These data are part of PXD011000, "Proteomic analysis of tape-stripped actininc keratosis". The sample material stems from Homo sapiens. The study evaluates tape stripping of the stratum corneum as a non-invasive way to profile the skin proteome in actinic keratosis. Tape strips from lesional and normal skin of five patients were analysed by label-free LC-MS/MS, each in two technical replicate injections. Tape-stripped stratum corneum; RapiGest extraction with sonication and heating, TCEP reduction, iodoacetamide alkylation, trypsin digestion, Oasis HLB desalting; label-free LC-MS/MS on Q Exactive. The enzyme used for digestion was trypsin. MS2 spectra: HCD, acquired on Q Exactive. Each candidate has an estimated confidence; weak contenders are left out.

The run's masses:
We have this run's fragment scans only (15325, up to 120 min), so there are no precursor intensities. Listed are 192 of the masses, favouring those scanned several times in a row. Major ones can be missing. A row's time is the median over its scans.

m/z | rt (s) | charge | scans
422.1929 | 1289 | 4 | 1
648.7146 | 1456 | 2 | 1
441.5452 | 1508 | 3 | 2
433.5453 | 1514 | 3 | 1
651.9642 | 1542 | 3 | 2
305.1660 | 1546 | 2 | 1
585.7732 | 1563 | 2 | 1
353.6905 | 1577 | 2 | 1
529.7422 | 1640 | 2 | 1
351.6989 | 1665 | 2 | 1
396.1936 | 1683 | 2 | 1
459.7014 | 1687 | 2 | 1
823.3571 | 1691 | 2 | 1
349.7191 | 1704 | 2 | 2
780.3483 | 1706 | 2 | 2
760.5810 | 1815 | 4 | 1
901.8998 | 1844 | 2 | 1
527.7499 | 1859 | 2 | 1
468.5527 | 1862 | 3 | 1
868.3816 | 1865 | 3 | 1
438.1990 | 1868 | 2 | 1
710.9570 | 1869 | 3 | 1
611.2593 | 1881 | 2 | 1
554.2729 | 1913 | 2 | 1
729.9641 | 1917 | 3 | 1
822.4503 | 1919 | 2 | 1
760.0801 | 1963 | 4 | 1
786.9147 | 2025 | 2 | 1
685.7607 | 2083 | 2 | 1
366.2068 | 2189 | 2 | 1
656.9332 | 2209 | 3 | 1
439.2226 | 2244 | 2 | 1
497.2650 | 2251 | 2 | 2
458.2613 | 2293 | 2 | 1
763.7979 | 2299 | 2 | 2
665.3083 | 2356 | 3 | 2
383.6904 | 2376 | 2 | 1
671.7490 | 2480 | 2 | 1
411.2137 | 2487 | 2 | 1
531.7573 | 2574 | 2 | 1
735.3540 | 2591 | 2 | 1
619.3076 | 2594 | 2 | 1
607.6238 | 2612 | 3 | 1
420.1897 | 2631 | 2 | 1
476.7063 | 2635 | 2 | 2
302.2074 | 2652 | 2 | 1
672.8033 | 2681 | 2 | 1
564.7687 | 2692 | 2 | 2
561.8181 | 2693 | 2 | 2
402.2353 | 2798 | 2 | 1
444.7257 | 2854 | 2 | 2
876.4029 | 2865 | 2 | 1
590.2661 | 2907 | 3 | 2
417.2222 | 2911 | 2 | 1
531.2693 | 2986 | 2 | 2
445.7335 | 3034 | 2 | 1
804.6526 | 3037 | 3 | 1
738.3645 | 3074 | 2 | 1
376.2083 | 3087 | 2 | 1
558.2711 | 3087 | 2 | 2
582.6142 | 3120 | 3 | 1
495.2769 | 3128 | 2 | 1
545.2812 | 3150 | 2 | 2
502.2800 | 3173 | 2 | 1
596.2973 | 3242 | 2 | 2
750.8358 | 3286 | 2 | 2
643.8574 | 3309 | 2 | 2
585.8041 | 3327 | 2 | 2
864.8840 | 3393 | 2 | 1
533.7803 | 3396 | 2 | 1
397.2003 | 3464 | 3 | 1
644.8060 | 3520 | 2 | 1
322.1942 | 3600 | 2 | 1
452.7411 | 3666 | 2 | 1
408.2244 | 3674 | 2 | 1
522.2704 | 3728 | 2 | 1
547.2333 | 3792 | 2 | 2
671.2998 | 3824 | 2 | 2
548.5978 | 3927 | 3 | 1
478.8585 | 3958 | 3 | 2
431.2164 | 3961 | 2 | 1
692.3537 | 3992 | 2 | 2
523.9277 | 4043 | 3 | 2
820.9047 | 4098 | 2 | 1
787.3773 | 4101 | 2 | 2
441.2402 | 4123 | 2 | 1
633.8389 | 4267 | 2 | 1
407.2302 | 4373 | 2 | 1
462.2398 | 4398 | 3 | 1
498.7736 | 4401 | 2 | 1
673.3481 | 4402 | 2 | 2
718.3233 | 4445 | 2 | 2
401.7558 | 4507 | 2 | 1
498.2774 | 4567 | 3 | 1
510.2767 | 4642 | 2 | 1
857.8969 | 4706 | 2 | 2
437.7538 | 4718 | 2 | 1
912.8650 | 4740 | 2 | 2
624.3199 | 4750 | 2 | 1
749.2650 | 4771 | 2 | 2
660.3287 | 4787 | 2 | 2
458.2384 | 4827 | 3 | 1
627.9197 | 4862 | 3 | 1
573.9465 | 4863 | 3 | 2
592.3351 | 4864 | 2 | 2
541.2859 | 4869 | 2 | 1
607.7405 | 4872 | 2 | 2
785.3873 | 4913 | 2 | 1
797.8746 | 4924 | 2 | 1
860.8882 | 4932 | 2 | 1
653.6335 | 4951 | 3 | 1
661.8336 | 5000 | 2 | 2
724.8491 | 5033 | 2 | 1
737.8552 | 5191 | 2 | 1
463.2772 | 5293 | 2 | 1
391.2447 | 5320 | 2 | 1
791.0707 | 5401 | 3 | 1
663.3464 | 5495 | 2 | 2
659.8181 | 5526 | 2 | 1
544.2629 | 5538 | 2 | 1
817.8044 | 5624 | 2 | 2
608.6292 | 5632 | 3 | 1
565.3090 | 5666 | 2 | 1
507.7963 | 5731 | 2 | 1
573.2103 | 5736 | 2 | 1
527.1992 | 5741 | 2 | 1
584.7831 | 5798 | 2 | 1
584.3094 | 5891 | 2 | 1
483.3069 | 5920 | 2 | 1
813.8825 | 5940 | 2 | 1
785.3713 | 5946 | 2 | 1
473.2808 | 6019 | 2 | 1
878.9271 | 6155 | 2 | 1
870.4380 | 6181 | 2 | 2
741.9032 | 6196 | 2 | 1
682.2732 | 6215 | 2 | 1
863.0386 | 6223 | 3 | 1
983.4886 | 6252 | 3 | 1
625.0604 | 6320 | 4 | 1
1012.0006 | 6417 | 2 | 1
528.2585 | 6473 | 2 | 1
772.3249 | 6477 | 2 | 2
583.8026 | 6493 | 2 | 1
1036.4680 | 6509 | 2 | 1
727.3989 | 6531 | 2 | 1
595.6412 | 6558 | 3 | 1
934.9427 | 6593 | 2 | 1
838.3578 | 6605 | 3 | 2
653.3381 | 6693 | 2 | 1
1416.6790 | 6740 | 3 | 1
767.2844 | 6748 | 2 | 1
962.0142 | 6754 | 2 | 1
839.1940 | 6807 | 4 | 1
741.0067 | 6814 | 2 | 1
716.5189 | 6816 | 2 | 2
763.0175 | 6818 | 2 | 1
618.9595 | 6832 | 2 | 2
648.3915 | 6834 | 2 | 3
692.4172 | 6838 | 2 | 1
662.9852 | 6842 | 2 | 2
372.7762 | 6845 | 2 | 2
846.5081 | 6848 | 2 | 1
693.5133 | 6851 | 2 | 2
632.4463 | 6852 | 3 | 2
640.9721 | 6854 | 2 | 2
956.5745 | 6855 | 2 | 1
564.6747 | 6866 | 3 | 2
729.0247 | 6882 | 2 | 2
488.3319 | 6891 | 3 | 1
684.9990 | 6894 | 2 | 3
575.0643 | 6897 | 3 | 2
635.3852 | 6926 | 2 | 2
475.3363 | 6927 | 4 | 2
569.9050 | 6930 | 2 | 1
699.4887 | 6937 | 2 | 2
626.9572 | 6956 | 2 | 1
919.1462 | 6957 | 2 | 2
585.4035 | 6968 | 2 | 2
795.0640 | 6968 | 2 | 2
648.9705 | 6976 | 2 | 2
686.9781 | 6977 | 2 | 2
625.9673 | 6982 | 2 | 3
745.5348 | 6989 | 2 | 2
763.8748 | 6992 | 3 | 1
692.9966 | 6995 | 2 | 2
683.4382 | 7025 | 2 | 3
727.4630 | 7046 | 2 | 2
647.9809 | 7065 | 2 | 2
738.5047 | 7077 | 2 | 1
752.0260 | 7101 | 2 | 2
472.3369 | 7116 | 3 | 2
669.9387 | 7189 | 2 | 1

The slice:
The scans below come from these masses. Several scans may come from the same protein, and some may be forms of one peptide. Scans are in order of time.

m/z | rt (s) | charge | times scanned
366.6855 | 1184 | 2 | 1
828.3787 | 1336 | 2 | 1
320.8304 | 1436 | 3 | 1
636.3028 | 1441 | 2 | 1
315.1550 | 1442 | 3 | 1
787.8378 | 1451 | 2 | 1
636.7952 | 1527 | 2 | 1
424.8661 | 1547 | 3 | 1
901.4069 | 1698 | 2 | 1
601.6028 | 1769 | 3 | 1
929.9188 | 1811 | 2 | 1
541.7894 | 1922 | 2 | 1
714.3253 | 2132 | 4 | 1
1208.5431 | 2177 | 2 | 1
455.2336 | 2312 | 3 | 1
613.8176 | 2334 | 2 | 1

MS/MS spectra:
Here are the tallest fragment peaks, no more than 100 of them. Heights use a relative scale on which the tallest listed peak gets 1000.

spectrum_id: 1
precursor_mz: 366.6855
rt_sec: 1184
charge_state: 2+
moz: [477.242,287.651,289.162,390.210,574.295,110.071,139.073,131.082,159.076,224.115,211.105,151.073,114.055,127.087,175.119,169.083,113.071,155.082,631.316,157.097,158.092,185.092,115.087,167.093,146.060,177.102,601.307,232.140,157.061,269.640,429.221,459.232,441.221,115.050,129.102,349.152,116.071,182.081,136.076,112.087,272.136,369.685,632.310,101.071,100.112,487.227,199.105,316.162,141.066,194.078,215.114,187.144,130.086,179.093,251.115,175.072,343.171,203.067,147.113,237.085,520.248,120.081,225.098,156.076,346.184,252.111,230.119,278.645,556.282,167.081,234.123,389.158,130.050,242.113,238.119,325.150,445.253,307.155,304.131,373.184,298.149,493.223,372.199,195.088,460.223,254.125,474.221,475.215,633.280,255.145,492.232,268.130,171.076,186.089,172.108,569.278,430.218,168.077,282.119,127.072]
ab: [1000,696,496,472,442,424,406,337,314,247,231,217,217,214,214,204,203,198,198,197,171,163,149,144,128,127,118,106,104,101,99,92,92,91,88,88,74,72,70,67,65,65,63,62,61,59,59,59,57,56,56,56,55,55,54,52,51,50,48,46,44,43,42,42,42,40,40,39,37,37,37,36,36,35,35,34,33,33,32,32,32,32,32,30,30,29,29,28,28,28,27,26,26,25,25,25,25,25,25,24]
Best hit: TGPSTGGR
How sure: 0.99
Lower-ranked matches: n/a
Peak annotations:
y1: 175.119
y2: 232.140
y3: 289.162
y4: 390.210
y5: 477.242
y6: 574.295
y6²⁺: 287.651
y7: 631.316
y7²⁺: 316.162
b2: 159.076
y1-NH3: 158.092
y2-NH3: 215.114
y3-NH3: 272.136
y4-H2O: 372.199
y4-NH3: 373.184
y5-H2O: 459.232
y5-H2O²⁺: 230.119
y6-H2O: 556.282
y6-H2O²⁺: 278.645
y7-H2O²⁺: 307.155
b2-H2O: 141.066
b3-H2O: 238.119
b4-H2O: 325.150
a2: 131.082
internal-GG: 115.050
internal-GP-CO: 127.087
internal-GP: 155.082
internal-PS-CO: 157.097
internal-PS-H2O: 167.081
internal-PS: 185.092
internal-GPS: 242.113
R-NH3 immonium: 112.087

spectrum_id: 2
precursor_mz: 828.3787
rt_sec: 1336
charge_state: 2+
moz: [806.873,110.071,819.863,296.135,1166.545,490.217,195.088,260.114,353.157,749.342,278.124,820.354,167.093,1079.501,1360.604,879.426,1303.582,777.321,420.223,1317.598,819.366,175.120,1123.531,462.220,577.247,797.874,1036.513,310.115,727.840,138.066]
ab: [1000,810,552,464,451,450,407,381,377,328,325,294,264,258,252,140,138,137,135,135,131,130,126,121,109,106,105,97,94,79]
Best hit: ASHGHSAESSR[Deamidated]QSGTR
How sure: 0.98
Lower-ranked matches: n/a
Peak annotations:
y1: 175.120
y4: 420.223
y8: 879.426
y10: 1079.501
y11: 1166.545
y12: 1303.582
y13: 1360.604
y14²⁺: 749.342
b3: 296.135
b4: 353.157
b5: 490.217
b6: 577.247
b8: 777.321
b3-H2O: 278.124
a5: 462.220
precursor-H2O²⁺: 819.366
precursor-NH3²⁺: 819.863
internal-HG-CO: 167.093
internal-HG: 195.088
H immonium: 110.071

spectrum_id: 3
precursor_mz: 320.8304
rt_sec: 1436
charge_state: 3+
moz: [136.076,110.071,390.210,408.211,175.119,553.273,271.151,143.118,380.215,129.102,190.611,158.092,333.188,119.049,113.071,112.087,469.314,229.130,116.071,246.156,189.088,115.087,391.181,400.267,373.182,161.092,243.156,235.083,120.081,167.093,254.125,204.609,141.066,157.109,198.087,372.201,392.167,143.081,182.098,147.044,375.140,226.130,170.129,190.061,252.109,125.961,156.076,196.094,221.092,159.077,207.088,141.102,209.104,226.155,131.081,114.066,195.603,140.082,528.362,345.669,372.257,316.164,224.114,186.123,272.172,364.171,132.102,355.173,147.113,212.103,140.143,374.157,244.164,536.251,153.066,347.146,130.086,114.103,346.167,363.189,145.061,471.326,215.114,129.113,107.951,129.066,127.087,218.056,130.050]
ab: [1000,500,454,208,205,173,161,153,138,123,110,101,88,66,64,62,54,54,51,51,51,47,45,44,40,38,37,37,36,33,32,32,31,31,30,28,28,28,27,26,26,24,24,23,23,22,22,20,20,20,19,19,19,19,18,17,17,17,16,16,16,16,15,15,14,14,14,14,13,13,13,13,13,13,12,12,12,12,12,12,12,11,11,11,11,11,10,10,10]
Best hit: RNHYGSAR
How sure: 0.99
Lower-ranked matches: n/a
Peak annotations:
y1: 175.119
y2: 246.156
y3: 333.188
y4: 390.210
y5: 553.273
y6²⁺: 345.669
b2: 271.151
b3: 408.211
b3²⁺: 204.609
y1-H2O: 157.109
y1-NH3: 158.092
y2-NH3: 229.130
y3-NH3: 316.164
y4-H2O: 372.201
y4-NH3: 373.182
y5-NH3: 536.251
b2-NH3: 254.125
b3-NH3: 391.181
b3-H2O²⁺: 195.603
b3-NH3²⁺: 196.094
a1: 129.113
a2: 243.156
a3: 380.215
internal-SA-CO: 131.081
internal-SA-H2O: 141.066
internal-GS: 145.061
internal-SA: 159.077
internal-YG: 221.092
internal-NH-CO: 224.114
internal-NH: 252.109
H immonium: 110.071
R-NH3 immonium: 112.087
Y immonium: 136.076

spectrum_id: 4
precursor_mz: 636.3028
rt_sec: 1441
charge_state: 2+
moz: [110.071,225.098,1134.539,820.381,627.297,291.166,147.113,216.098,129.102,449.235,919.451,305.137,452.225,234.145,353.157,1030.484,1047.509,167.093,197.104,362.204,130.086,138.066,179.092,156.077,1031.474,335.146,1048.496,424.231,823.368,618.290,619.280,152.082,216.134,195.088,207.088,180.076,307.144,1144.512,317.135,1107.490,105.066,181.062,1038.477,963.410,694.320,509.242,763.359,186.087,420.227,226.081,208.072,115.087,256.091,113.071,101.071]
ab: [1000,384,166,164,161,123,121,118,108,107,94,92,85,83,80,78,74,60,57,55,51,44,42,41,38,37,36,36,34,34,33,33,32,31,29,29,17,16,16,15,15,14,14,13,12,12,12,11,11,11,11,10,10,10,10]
Best hit: HSQVGQGESAGSK
How sure: 0.99
Lower-ranked matches: n/a
Peak annotations:
y1: 147.113
y2: 234.145
y3: 291.166
y4: 362.204
y5: 449.235
y8: 763.359
y9: 820.381
y10: 919.451
y11: 1047.509
y12: 1134.539
b2: 225.098
b3: 353.157
b4: 452.225
b5: 509.242
b7: 694.320
b8: 823.368
y1-H2O: 129.102
y1-NH3: 130.086
y2-H2O: 216.134
y11-NH3: 1030.484
b2-H2O: 207.088
b3-H2O: 335.146
b12-H2O: 1107.490
a2: 197.104
a4: 424.231
precursor-H2O²⁺: 627.297
internal-GQ: 186.087
internal-SQ: 216.098
Q immonium: 101.071
H immonium: 110.071

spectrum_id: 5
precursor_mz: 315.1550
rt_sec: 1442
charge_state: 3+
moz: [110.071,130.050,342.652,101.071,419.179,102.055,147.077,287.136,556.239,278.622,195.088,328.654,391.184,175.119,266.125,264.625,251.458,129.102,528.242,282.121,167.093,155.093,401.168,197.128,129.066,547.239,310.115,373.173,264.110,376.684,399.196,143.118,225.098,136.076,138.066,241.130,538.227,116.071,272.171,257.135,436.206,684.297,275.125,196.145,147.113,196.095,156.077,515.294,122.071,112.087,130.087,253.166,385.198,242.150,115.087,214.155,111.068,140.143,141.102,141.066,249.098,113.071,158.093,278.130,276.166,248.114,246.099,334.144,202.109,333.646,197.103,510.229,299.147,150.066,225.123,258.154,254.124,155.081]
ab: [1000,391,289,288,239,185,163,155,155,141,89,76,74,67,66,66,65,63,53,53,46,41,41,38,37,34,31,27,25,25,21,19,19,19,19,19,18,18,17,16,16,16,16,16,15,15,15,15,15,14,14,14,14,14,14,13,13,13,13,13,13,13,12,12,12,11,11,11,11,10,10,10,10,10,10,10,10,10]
Best hit: HGSHHQLQ
How sure: 0.98
Lower-ranked matches: n/a
Peak annotations:
y1: 147.077
b2: 195.088
b3: 282.121
b4: 419.179
b5: 556.239
b5²⁺: 278.622
b6: 684.297
b6²⁺: 342.652
b7²⁺: 399.196
y1-H2O: 129.066
y1-NH3: 130.050
y2-H2O: 242.150
b3-H2O: 264.110
b4-H2O: 401.168
b5-H2O: 538.227
b6-H2O²⁺: 333.646
a2: 167.093
a3: 254.124
a4: 391.184
a5: 528.242
internal-SH-CO: 197.103
internal-SH: 225.098
internal-HQ: 266.125
internal-HH: 275.125
Q immonium: 101.071
H immonium: 110.071

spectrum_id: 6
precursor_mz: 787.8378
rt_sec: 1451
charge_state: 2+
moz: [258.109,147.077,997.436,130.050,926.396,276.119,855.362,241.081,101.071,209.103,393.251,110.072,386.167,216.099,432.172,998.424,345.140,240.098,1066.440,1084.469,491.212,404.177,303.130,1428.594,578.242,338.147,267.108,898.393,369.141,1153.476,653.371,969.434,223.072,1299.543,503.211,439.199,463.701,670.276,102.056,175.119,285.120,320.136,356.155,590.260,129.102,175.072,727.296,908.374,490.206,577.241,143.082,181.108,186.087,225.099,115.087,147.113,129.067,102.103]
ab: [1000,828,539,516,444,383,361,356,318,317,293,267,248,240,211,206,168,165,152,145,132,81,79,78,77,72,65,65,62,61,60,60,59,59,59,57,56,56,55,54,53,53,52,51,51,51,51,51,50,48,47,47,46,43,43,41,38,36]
Best hit: HAETSSGGQAASSQEQ
How sure: 0.99
Lower-ranked matches: n/a
Peak annotations:
y1: 147.077
y2: 276.119
y3: 404.177
y4: 491.212
y5: 578.242
b2: 209.103
b3: 338.147
b4: 439.199
b7: 670.276
b8: 727.296
b9: 855.362
b10: 926.396
b10²⁺: 463.701
b11: 997.436
b12: 1084.469
b14: 1299.543
b15: 1428.594
y1-H2O: 129.067
y1-NH3: 130.050
y2-H2O: 258.109
y3-H2O: 386.167
b3-H2O: 320.136
b10-H2O: 908.374
b11-H2O²⁺: 490.206
b12-H2O: 1066.440
b13-H2O: 1153.476
b13-H2O²⁺: 577.241
a2: 181.108
a11: 969.434
internal-AA-CO: 115.087
internal-AA: 143.082
internal-SS: 175.072
internal-GQ: 186.087
internal-SQ: 216.099
internal-SSQ-H2O: 285.120
internal-SSQ: 303.130
internal-SQE: 345.140
internal-SSQE: 432.172
Q immonium: 101.071
E immonium: 102.056
H immonium: 110.072

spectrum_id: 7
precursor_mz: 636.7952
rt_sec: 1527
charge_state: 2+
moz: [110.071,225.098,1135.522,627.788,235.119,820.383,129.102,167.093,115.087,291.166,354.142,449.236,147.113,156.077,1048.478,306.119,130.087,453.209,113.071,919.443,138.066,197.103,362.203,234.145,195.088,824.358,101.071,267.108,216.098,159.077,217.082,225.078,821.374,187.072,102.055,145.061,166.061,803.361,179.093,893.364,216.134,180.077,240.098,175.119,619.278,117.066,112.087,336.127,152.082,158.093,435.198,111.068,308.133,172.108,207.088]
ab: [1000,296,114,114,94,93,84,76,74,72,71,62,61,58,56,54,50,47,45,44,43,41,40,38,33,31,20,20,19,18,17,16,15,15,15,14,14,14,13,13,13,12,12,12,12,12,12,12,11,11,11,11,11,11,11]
Against scan 4, this peptide measures about 0.98 Da heavier. Shared peaks include that scan's b2, y1, y2, y3, y4, y5, y9 and y10. Shifted by that mass: that scan's b3 to 354.142, b4 to 453.209, b8 to 824.358, y11 to 1048.478, y12 to 1135.522.
Best hit: HSQ[Deamidated]VGQGESAGSK
How sure: 0.99
Lower-ranked matches: n/a
Peak annotations:
y1: 147.113
y2: 234.145
y3: 291.166
y4: 362.203
y5: 449.236
y9: 820.383
y10: 919.443
y11: 1048.478
y12: 1135.522
b2: 225.098
b3: 354.142
b4: 453.209
b8: 824.358
y1-H2O: 129.102
y1-NH3: 130.087
y2-H2O: 216.134
y9-NH3: 803.361
b2-H2O: 207.088
b3-H2O: 336.127
b4-H2O: 435.198
b9-H2O: 893.364
a2: 197.103
precursor-H2O²⁺: 627.788
internal-GS-CO: 117.066
internal-GS: 145.061
internal-SA: 159.077
internal-GE: 187.072
internal-SAG: 216.098
internal-SQ[Deamidated]: 217.082
Q immonium: 101.071
E immonium: 102.055
H immonium: 110.071

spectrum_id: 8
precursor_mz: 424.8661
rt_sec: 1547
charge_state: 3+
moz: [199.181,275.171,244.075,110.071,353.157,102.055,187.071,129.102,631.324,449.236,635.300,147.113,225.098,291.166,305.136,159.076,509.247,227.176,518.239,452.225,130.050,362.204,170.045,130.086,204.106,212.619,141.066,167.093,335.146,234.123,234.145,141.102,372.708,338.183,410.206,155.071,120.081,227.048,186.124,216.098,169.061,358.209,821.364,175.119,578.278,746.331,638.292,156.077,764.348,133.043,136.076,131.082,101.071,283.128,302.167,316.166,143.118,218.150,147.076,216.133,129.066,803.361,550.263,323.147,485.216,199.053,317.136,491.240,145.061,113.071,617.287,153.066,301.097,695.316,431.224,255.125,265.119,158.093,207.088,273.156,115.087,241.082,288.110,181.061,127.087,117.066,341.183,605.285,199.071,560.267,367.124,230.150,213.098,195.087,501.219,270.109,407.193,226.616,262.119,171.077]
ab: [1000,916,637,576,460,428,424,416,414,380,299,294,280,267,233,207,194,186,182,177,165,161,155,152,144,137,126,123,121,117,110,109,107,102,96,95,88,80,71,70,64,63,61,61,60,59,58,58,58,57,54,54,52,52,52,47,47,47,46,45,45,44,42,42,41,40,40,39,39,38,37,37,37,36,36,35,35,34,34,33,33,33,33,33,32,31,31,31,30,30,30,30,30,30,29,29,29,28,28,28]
Same neutral mass as scan 7, in a different charge state and at about the same time. A modification may sit on another residue here, which would move the fragments between the two sites. Shared peaks include that scan's b2, y1, y2, y3, y4 and y5.
Best hit: HSQVGQ[Deamidated]GESAGSK
How sure: 0.99
Lower-ranked matches: n/a
Peak annotations:
y1: 147.113
y2: 234.145
y3: 291.166
y4: 362.204
y5: 449.236
y6: 578.278
y7: 635.300
y8: 764.348
y9: 821.364
b2: 225.098
b3: 353.157
b4: 452.225
b4²⁺: 226.616
b5: 509.247
b5²⁺: 255.125
b6: 638.292
b7: 695.316
y1-H2O: 129.102
y1-NH3: 130.086
y2-H2O: 216.133
y3-H2O: 273.156
y5-H2O: 431.224
y6-H2O: 560.267
y7-H2O: 617.287
y8-H2O: 746.331
y9-H2O: 803.361
b2-H2O: 207.088
b3-H2O: 335.146
b5-H2O: 491.240
internal-SAG: 216.098
Q immonium: 101.071
E immonium: 102.055
H immonium: 110.071

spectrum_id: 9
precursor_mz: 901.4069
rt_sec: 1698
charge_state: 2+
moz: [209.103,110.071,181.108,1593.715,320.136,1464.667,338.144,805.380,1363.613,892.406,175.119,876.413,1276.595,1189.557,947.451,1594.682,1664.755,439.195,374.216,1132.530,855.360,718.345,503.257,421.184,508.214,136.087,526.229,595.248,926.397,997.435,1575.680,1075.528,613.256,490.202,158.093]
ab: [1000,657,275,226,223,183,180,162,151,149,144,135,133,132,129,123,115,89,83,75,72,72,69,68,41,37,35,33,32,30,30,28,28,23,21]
Against scan 6, this peptide measures about 227.14 Da heavier. Shared peaks include that scan's b2, b3, b4, b9, b10 and b11. Shifted by that mass: scan 6's y1 to 374.216 (y3 here), y2 to 503.257 (y4 here), y4 to 718.345 (y6 here), y5 to 805.380 (y7 here).
Best hit: HAETSSGGQAASSQEQAR
How sure: 0.99
Lower-ranked matches: n/a
Peak annotations:
y1: 175.119
y3: 374.216
y4: 503.257
y6: 718.345
y7: 805.380
y8: 876.413
y9: 947.451
y10: 1075.528
y11: 1132.530
y12: 1189.557
y13: 1276.595
y14: 1363.613
y15: 1464.667
y16: 1593.715
y17: 1664.755
b2: 209.103
b3: 338.144
b4: 439.195
b5: 526.229
b6: 613.256
b9: 855.360
b10: 926.397
b11: 997.435
y1-NH3: 158.093
y16-H2O: 1575.680
b3-H2O: 320.136
b4-H2O: 421.184
b5-H2O: 508.214
b6-H2O: 595.248
a2: 181.108
precursor-H2O²⁺: 892.406
H immonium: 110.071

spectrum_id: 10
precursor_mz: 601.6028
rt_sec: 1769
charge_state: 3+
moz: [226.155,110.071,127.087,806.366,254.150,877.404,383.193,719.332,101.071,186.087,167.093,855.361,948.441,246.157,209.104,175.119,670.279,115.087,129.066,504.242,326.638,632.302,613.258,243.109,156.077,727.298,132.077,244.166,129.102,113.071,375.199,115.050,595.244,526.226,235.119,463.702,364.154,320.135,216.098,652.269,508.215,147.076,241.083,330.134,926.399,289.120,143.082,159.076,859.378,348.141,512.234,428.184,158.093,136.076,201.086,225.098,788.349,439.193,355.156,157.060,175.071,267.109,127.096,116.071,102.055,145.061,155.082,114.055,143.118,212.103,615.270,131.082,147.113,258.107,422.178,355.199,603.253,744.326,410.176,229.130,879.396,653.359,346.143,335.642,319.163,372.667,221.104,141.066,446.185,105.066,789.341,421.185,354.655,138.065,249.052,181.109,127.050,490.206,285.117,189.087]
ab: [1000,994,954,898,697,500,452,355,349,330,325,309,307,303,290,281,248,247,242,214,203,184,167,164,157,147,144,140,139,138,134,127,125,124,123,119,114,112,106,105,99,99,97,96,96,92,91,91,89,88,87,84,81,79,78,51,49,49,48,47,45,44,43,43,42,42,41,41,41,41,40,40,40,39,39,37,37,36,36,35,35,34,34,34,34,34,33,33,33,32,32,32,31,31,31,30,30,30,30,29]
Against scan 9, the neutral mass is about 0.99 Da heavier. Recurring here: that scan's b2, b4, b5, b6, b9, b10 and y1. Moved by the same mass: scan 9's y3 to 375.199, y4 to 504.242, y6 to 719.332, y7 to 806.366, y8 to 877.404.
Best hit: HAETSSGGQAASSQEQ[Deamidated]AR
How sure: 0.99
Lower-ranked matches: n/a
Peak annotations:
y1: 175.119
y2: 246.157
y3: 375.199
y4: 504.242
y5: 632.302
y6: 719.332
y7: 806.366
y8: 877.404
y9: 948.441
b2: 209.104
b4: 439.193
b5: 526.226
b6: 613.258
b7: 670.279
b7²⁺: 335.642
b8: 727.298
b8²⁺: 364.154
b9: 855.361
b9²⁺: 428.184
b10: 926.399
b10²⁺: 463.702
y1-NH3: 158.093
y2-NH3: 229.130
y5-NH3: 615.270
y7-H2O: 788.349
y7-NH3: 789.341
b3-H2O: 320.135
b4-H2O: 421.185
b5-H2O: 508.215
b6-H2O: 595.244
b7-H2O: 652.269
b7-H2O²⁺: 326.638
a2: 181.109
internal-GG: 115.050
internal-AA-CO: 115.087
internal-SG-H2O: 127.050
internal-AS-CO: 131.082
internal-AS-H2O: 141.066
internal-AA: 143.082
internal-SG: 145.061
internal-SS-CO: 147.076
internal-SS-H2O: 157.060
internal-AS: 159.076
internal-SS: 175.071
internal-GQ: 186.087
internal-TS: 189.087
internal-AE: 201.086
internal-SQ: 216.098
internal-GGQ: 243.109
internal-QE: 258.107
Q immonium: 101.071
E immonium: 102.055
H immonium: 110.071

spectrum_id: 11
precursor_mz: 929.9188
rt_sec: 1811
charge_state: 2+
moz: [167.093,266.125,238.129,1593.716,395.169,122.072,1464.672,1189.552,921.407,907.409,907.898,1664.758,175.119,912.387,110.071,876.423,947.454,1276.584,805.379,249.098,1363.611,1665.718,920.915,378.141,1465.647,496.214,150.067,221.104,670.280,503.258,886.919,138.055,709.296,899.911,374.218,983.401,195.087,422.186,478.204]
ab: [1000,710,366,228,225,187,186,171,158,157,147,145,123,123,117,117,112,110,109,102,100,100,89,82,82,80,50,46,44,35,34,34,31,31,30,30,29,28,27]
Against scan 9, this peptide measures about 57.02 Da heavier. Recurring here: that scan's y8, y9, y12, y13, y14, y15, y16 and y17. Shifted by that mass: scan 9's b2 to 266.125, b3 to 395.169, b4 to 496.214, b6 to 670.280, b9 to 912.387.
Best hit: [Carbamidomethyl]-HAETSSGGQAASSQEQAR
How sure: 0.55
Lower-ranked matches: H[Carbamidomethyl]AETSSGGQAASSQEQAR, 0.35
The doubt is over which residue is modified.
Peak annotations, taking the likeliest candidate:
y1: 175.119
y3: 374.218
y4: 503.258
y7: 805.379
y8: 876.423
y9: 947.454
y12: 1189.552
y13: 1276.584
y14: 1363.611
y15: 1464.672
y16: 1593.716
y17: 1664.758
b1: 195.087
b2: 266.125
b3: 395.169
b4: 496.214
b6: 670.280
b9: 912.387
b10: 983.401
b4-H2O: 478.204
b7-H2O: 709.296
a1: 167.093
a2: 238.129
precursor-H2O²⁺: 920.915
precursor-NH3²⁺: 921.407
H immonium: 110.071

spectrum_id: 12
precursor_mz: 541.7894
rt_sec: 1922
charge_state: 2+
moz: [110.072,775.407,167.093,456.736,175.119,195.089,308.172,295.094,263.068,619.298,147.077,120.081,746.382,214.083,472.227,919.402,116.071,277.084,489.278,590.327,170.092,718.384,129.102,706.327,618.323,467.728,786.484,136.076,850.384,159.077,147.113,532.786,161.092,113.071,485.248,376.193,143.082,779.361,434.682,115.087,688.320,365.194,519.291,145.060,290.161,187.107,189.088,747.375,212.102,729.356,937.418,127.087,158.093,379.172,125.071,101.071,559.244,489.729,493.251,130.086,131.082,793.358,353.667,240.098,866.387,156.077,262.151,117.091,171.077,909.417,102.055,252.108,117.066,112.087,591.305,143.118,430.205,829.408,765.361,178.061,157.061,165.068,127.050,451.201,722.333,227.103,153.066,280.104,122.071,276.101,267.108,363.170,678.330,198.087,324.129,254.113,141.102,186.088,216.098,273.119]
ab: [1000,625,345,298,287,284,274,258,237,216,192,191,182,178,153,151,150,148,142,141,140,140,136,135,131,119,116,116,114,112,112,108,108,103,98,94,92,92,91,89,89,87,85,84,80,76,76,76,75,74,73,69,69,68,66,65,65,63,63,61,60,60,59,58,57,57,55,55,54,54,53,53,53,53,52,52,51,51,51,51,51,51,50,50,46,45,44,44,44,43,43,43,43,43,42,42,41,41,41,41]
Best hit: IGHGQASSAVR
How sure: 0.99
Lower-ranked matches: n/a
Peak annotations:
y1: 175.119
y5: 519.291
y6: 590.327
y7: 718.384
y8: 775.407
y9²⁺: 456.736
y10²⁺: 485.248
b3: 308.172
b4: 365.194
b5: 493.251
y1-NH3: 158.093
b3-H2O: 290.161
a2: 143.118
precursor-H2O²⁺: 532.786
internal-GHG: 252.108
Q immonium: 101.071
H immonium: 110.072
R-NH3 immonium: 112.087

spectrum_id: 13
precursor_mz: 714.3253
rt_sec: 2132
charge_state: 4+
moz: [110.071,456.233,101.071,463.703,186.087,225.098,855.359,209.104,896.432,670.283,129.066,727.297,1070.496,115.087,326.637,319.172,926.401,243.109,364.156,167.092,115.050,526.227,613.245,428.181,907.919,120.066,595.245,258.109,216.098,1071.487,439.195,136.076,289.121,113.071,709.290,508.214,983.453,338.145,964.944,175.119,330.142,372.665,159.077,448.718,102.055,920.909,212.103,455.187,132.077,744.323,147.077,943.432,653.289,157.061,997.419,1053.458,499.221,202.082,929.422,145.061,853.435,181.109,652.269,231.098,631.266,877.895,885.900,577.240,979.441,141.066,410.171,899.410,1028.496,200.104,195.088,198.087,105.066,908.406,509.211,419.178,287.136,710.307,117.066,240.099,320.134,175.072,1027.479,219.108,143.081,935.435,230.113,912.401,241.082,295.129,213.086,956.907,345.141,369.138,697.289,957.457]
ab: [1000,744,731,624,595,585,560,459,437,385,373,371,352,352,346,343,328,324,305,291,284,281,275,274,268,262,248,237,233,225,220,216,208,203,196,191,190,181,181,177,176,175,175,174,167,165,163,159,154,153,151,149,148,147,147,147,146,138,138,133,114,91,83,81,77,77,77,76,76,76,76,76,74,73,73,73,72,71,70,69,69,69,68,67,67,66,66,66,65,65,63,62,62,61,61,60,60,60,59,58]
Best hit: HAETSSGGQAASSQEQ[Deamidated]ARSSPGERHGSR as its M+1 isotope
How sure: 0.40
Lower-ranked matches: HAETSSGGQAASSQ[Deamidated]EQARSSPGERHGSR as its M+1 isotope, 0.35; HAETSSGGQAASSQEQARSSPGERHGSR as its M+2 isotope, 0.15
The 1 Da shift has two readings: isotope or deamidation.
Peak annotations, taking the likeliest candidate:
y1: 175.119
y3: 319.172
y4: 456.233
b2: 209.104
b3: 338.145
b4: 439.195
b5: 526.227
b7: 670.283
b8: 727.297
b8²⁺: 364.156
b9: 855.359
b9²⁺: 428.181
b10: 926.401
b10²⁺: 463.703
b11²⁺: 499.221
b3-H2O: 320.134
b5-H2O: 508.214
b6-H2O: 595.245
b7-H2O: 652.269
b7-H2O²⁺: 326.637
b8-H2O: 709.290
b9-H2O²⁺: 419.178
b10-NH3²⁺: 455.187
b13-H2O²⁺: 577.240
a2: 181.109
internal-GG: 115.050
internal-AA-CO: 115.087
internal-SG-CO: 117.066
internal-AS-H2O: 141.066
internal-AA: 143.081
internal-SG: 145.061
internal-SS-CO: 147.077
internal-SS-H2O: 157.061
internal-AS: 159.077
internal-HG-CO: 167.092
internal-SS: 175.072
internal-GQ: 186.087
internal-HG: 195.088
internal-SQ-H2O: 198.087
internal-QA: 200.104
internal-SGG: 202.082
internal-AAS-H2O: 212.103
internal-ET-H2O: 213.086
internal-SQ: 216.098
internal-AAS: 230.113
internal-ET: 231.098
internal-QE-H2O: 240.099
internal-GGQ: 243.109
internal-QE: 258.109
internal-SGGQ: 330.142
internal-SQE: 345.141
Q immonium: 101.071
E immonium: 102.055
H immonium: 110.071

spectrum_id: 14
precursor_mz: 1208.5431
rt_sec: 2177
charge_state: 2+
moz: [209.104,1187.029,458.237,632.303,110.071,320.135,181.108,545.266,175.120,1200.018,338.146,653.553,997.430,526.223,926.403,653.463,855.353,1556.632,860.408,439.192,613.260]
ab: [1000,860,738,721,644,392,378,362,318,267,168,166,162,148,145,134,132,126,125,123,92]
Best hit: HAETSSGGQAASSQEQ[Deamidated]ARSSPGER
How sure: 0.40
Lower-ranked matches: HAETSSGGQAASSQ[Deamidated]EQARSSPGER, 0.40; HAETSSGGQAASSQEQARSSPGER as its M+1 isotope, 0.10
The 1 Da shift has two readings: isotope or deamidation.
Peak annotations, taking the likeliest candidate:
y1: 175.120
y4: 458.237
y5: 545.266
y6: 632.303
b2: 209.104
b3: 338.146
b4: 439.192
b5: 526.223
b6: 613.260
b9: 855.353
b10: 926.403
b11: 997.430
b3-H2O: 320.135
a2: 181.108
precursor-NH3²⁺: 1200.018
H immonium: 110.071

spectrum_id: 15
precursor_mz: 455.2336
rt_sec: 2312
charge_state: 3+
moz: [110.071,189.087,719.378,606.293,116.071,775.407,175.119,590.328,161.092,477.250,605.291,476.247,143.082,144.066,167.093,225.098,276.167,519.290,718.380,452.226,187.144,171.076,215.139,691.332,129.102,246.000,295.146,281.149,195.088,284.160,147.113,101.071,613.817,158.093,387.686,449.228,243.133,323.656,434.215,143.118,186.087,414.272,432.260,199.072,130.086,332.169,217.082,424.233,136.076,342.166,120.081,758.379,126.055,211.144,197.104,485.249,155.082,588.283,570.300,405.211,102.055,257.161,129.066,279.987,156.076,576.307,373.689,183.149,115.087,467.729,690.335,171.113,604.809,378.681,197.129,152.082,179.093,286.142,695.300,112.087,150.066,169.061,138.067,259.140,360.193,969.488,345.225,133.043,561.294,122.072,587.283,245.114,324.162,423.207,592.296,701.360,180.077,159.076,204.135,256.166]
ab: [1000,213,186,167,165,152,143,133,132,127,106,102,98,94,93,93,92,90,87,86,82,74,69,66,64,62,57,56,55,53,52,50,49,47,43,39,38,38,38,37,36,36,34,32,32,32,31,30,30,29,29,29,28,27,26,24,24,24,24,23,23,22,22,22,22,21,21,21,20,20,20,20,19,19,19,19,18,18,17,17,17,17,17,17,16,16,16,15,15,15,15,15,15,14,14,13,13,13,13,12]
Relative to scan 12, the neutral mass is about 281.11 Da heavier. Shared peaks include scan 12's y1, y5, y6, y7, y8 and y10²⁺.
Best hit: HSGIGHGQASSAVR
How sure: 0.99
Lower-ranked matches: n/a
Peak annotations:
y1: 175.119
y3: 345.225
y4: 432.260
y5: 519.290
y6: 590.328
y7: 718.380
y8: 775.407
y10: 969.488
y10²⁺: 485.249
y12²⁺: 570.300
y13²⁺: 613.817
b2: 225.098
b5: 452.226
b6²⁺: 295.146
b7²⁺: 323.656
b8²⁺: 387.686
b9²⁺: 423.207
y1-NH3: 158.093
y2-NH3: 257.161
y7-NH3: 701.360
y8-NH3: 758.379
y10-H2O²⁺: 476.247
y12-H2O²⁺: 561.294
y13-H2O²⁺: 604.809
b5-H2O: 434.215
b6-H2O²⁺: 286.142
b8-H2O²⁺: 378.681
a2: 197.104
a5: 424.233
precursor-H2O³⁺: 449.228
internal-GI-CO: 143.118
internal-AS: 159.076
internal-GH-CO: 167.093
internal-GI: 171.113
internal-GQ: 186.087
internal-GH: 195.088
Q immonium: 101.071
H immonium: 110.071
R-NH3 immonium: 112.087

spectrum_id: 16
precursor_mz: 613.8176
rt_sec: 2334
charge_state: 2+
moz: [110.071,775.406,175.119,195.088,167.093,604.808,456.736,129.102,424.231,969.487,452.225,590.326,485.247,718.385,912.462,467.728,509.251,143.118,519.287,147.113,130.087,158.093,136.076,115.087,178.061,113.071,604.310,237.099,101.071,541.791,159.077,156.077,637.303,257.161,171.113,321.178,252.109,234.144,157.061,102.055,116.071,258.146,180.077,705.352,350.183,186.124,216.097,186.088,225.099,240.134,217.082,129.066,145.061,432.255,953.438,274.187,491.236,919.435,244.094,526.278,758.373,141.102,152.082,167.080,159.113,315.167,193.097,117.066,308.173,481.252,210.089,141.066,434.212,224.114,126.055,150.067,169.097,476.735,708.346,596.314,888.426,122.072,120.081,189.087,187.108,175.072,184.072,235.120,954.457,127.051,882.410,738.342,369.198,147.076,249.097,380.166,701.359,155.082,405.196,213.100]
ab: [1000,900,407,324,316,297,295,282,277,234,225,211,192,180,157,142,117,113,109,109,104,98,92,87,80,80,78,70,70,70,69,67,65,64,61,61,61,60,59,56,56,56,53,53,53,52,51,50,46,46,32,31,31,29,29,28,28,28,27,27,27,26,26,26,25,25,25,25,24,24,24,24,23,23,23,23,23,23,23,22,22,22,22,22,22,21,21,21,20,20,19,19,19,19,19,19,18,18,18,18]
Relative to scan 15, this peptide measures about 137.06 Da lighter. The peaks in common include scan 15's y1, y4, y5, y6, y7, y8, y10 and y10²⁺. Moved by the same mass: that scan's b5 to 315.167 (b4 here).
Best hit: SGIGHGQASSAVR
How sure: 0.99
Lower-ranked matches: n/a
Peak annotations:
y1: 175.119
y2: 274.187
y4: 432.255
y5: 519.287
y6: 590.326
y7: 718.385
y8: 775.406
y9: 912.462
y9²⁺: 456.736
y10: 969.487
y10²⁺: 485.247
y11²⁺: 541.791
b2: 145.061
b3: 258.146
b4: 315.167
b5: 452.225
b6: 509.251
b7: 637.303
b8: 708.346
b10: 882.410
b11: 953.438
y1-NH3: 158.093
y2-NH3: 257.161
y7-NH3: 701.359
y8-NH3: 758.373
y10-NH3²⁺: 476.735
b2-H2O: 127.051
b3-H2O: 240.134
b5-H2O: 434.212
b6-H2O: 491.236
a2: 117.066
a5: 424.231
a6: 481.252
precursor-H2O²⁺: 604.808
internal-AS-H2O: 141.066
internal-GI-CO: 143.118
internal-SS-CO: 147.076
internal-SS-H2O: 157.061
internal-AS: 159.077
internal-GH-CO: 167.093
internal-GI: 171.113
internal-SS: 175.072
internal-GQ: 186.088
internal-GH: 195.088
internal-GHG: 252.109
internal-IGH: 308.173
internal-GHGQ: 380.166
Q immonium: 101.071
H immonium: 110.071

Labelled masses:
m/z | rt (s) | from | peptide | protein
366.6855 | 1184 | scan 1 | TGPSTGGR | FLG
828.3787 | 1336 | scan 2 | ASHGHSAESSR[Deamidated]QSGTR | FLG
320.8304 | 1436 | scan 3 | RNHYGSAR | FLG
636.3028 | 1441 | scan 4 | HSQVGQGESAGSK | FLG
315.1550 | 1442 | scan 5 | HGSHHQLQ | FLG
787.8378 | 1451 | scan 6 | HAETSSGGQAASSQEQ | FLG
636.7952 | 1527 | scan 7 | HSQ[Deamidated]VGQGESAGSK | FLG
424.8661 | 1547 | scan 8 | HSQVGQ[Deamidated]GESAGSK | FLG
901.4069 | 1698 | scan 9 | HAETSSGGQAASSQEQAR | FLG
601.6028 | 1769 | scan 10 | HAETSSGGQAASSQEQ[Deamidated]AR | FLG
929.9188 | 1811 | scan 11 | [Carbamidomethyl]-HAETSSGGQAASSQEQAR (site uncertain) | FLG
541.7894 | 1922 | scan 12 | IGHGQASSAVR | FLG
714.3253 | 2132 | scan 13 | HAETSSGGQAASSQEQ[Deamidated]ARSSPGERHGSR as its M+1 isotope (uncertain) | FLG
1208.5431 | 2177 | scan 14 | HAETSSGGQAASSQEQ[Deamidated]ARSSPGER (uncertain) | FLG
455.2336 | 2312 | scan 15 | HSGIGHGQASSAVR | FLG
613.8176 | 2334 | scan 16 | SGIGHGQASSAVR | FLG

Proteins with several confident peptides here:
- Scans 1, 2, 3, 4, 5, 6, 7, 8, 9, 10, 11, 12, 13, 14, 15 and 16: 12 peptides of Filaggrin (FLG, P20930). These scans cover residues 1573-1585, 1616-1623, 1641-1684, 1782-1789, 2005-2012 and 2019-2032 of its 4061 residues.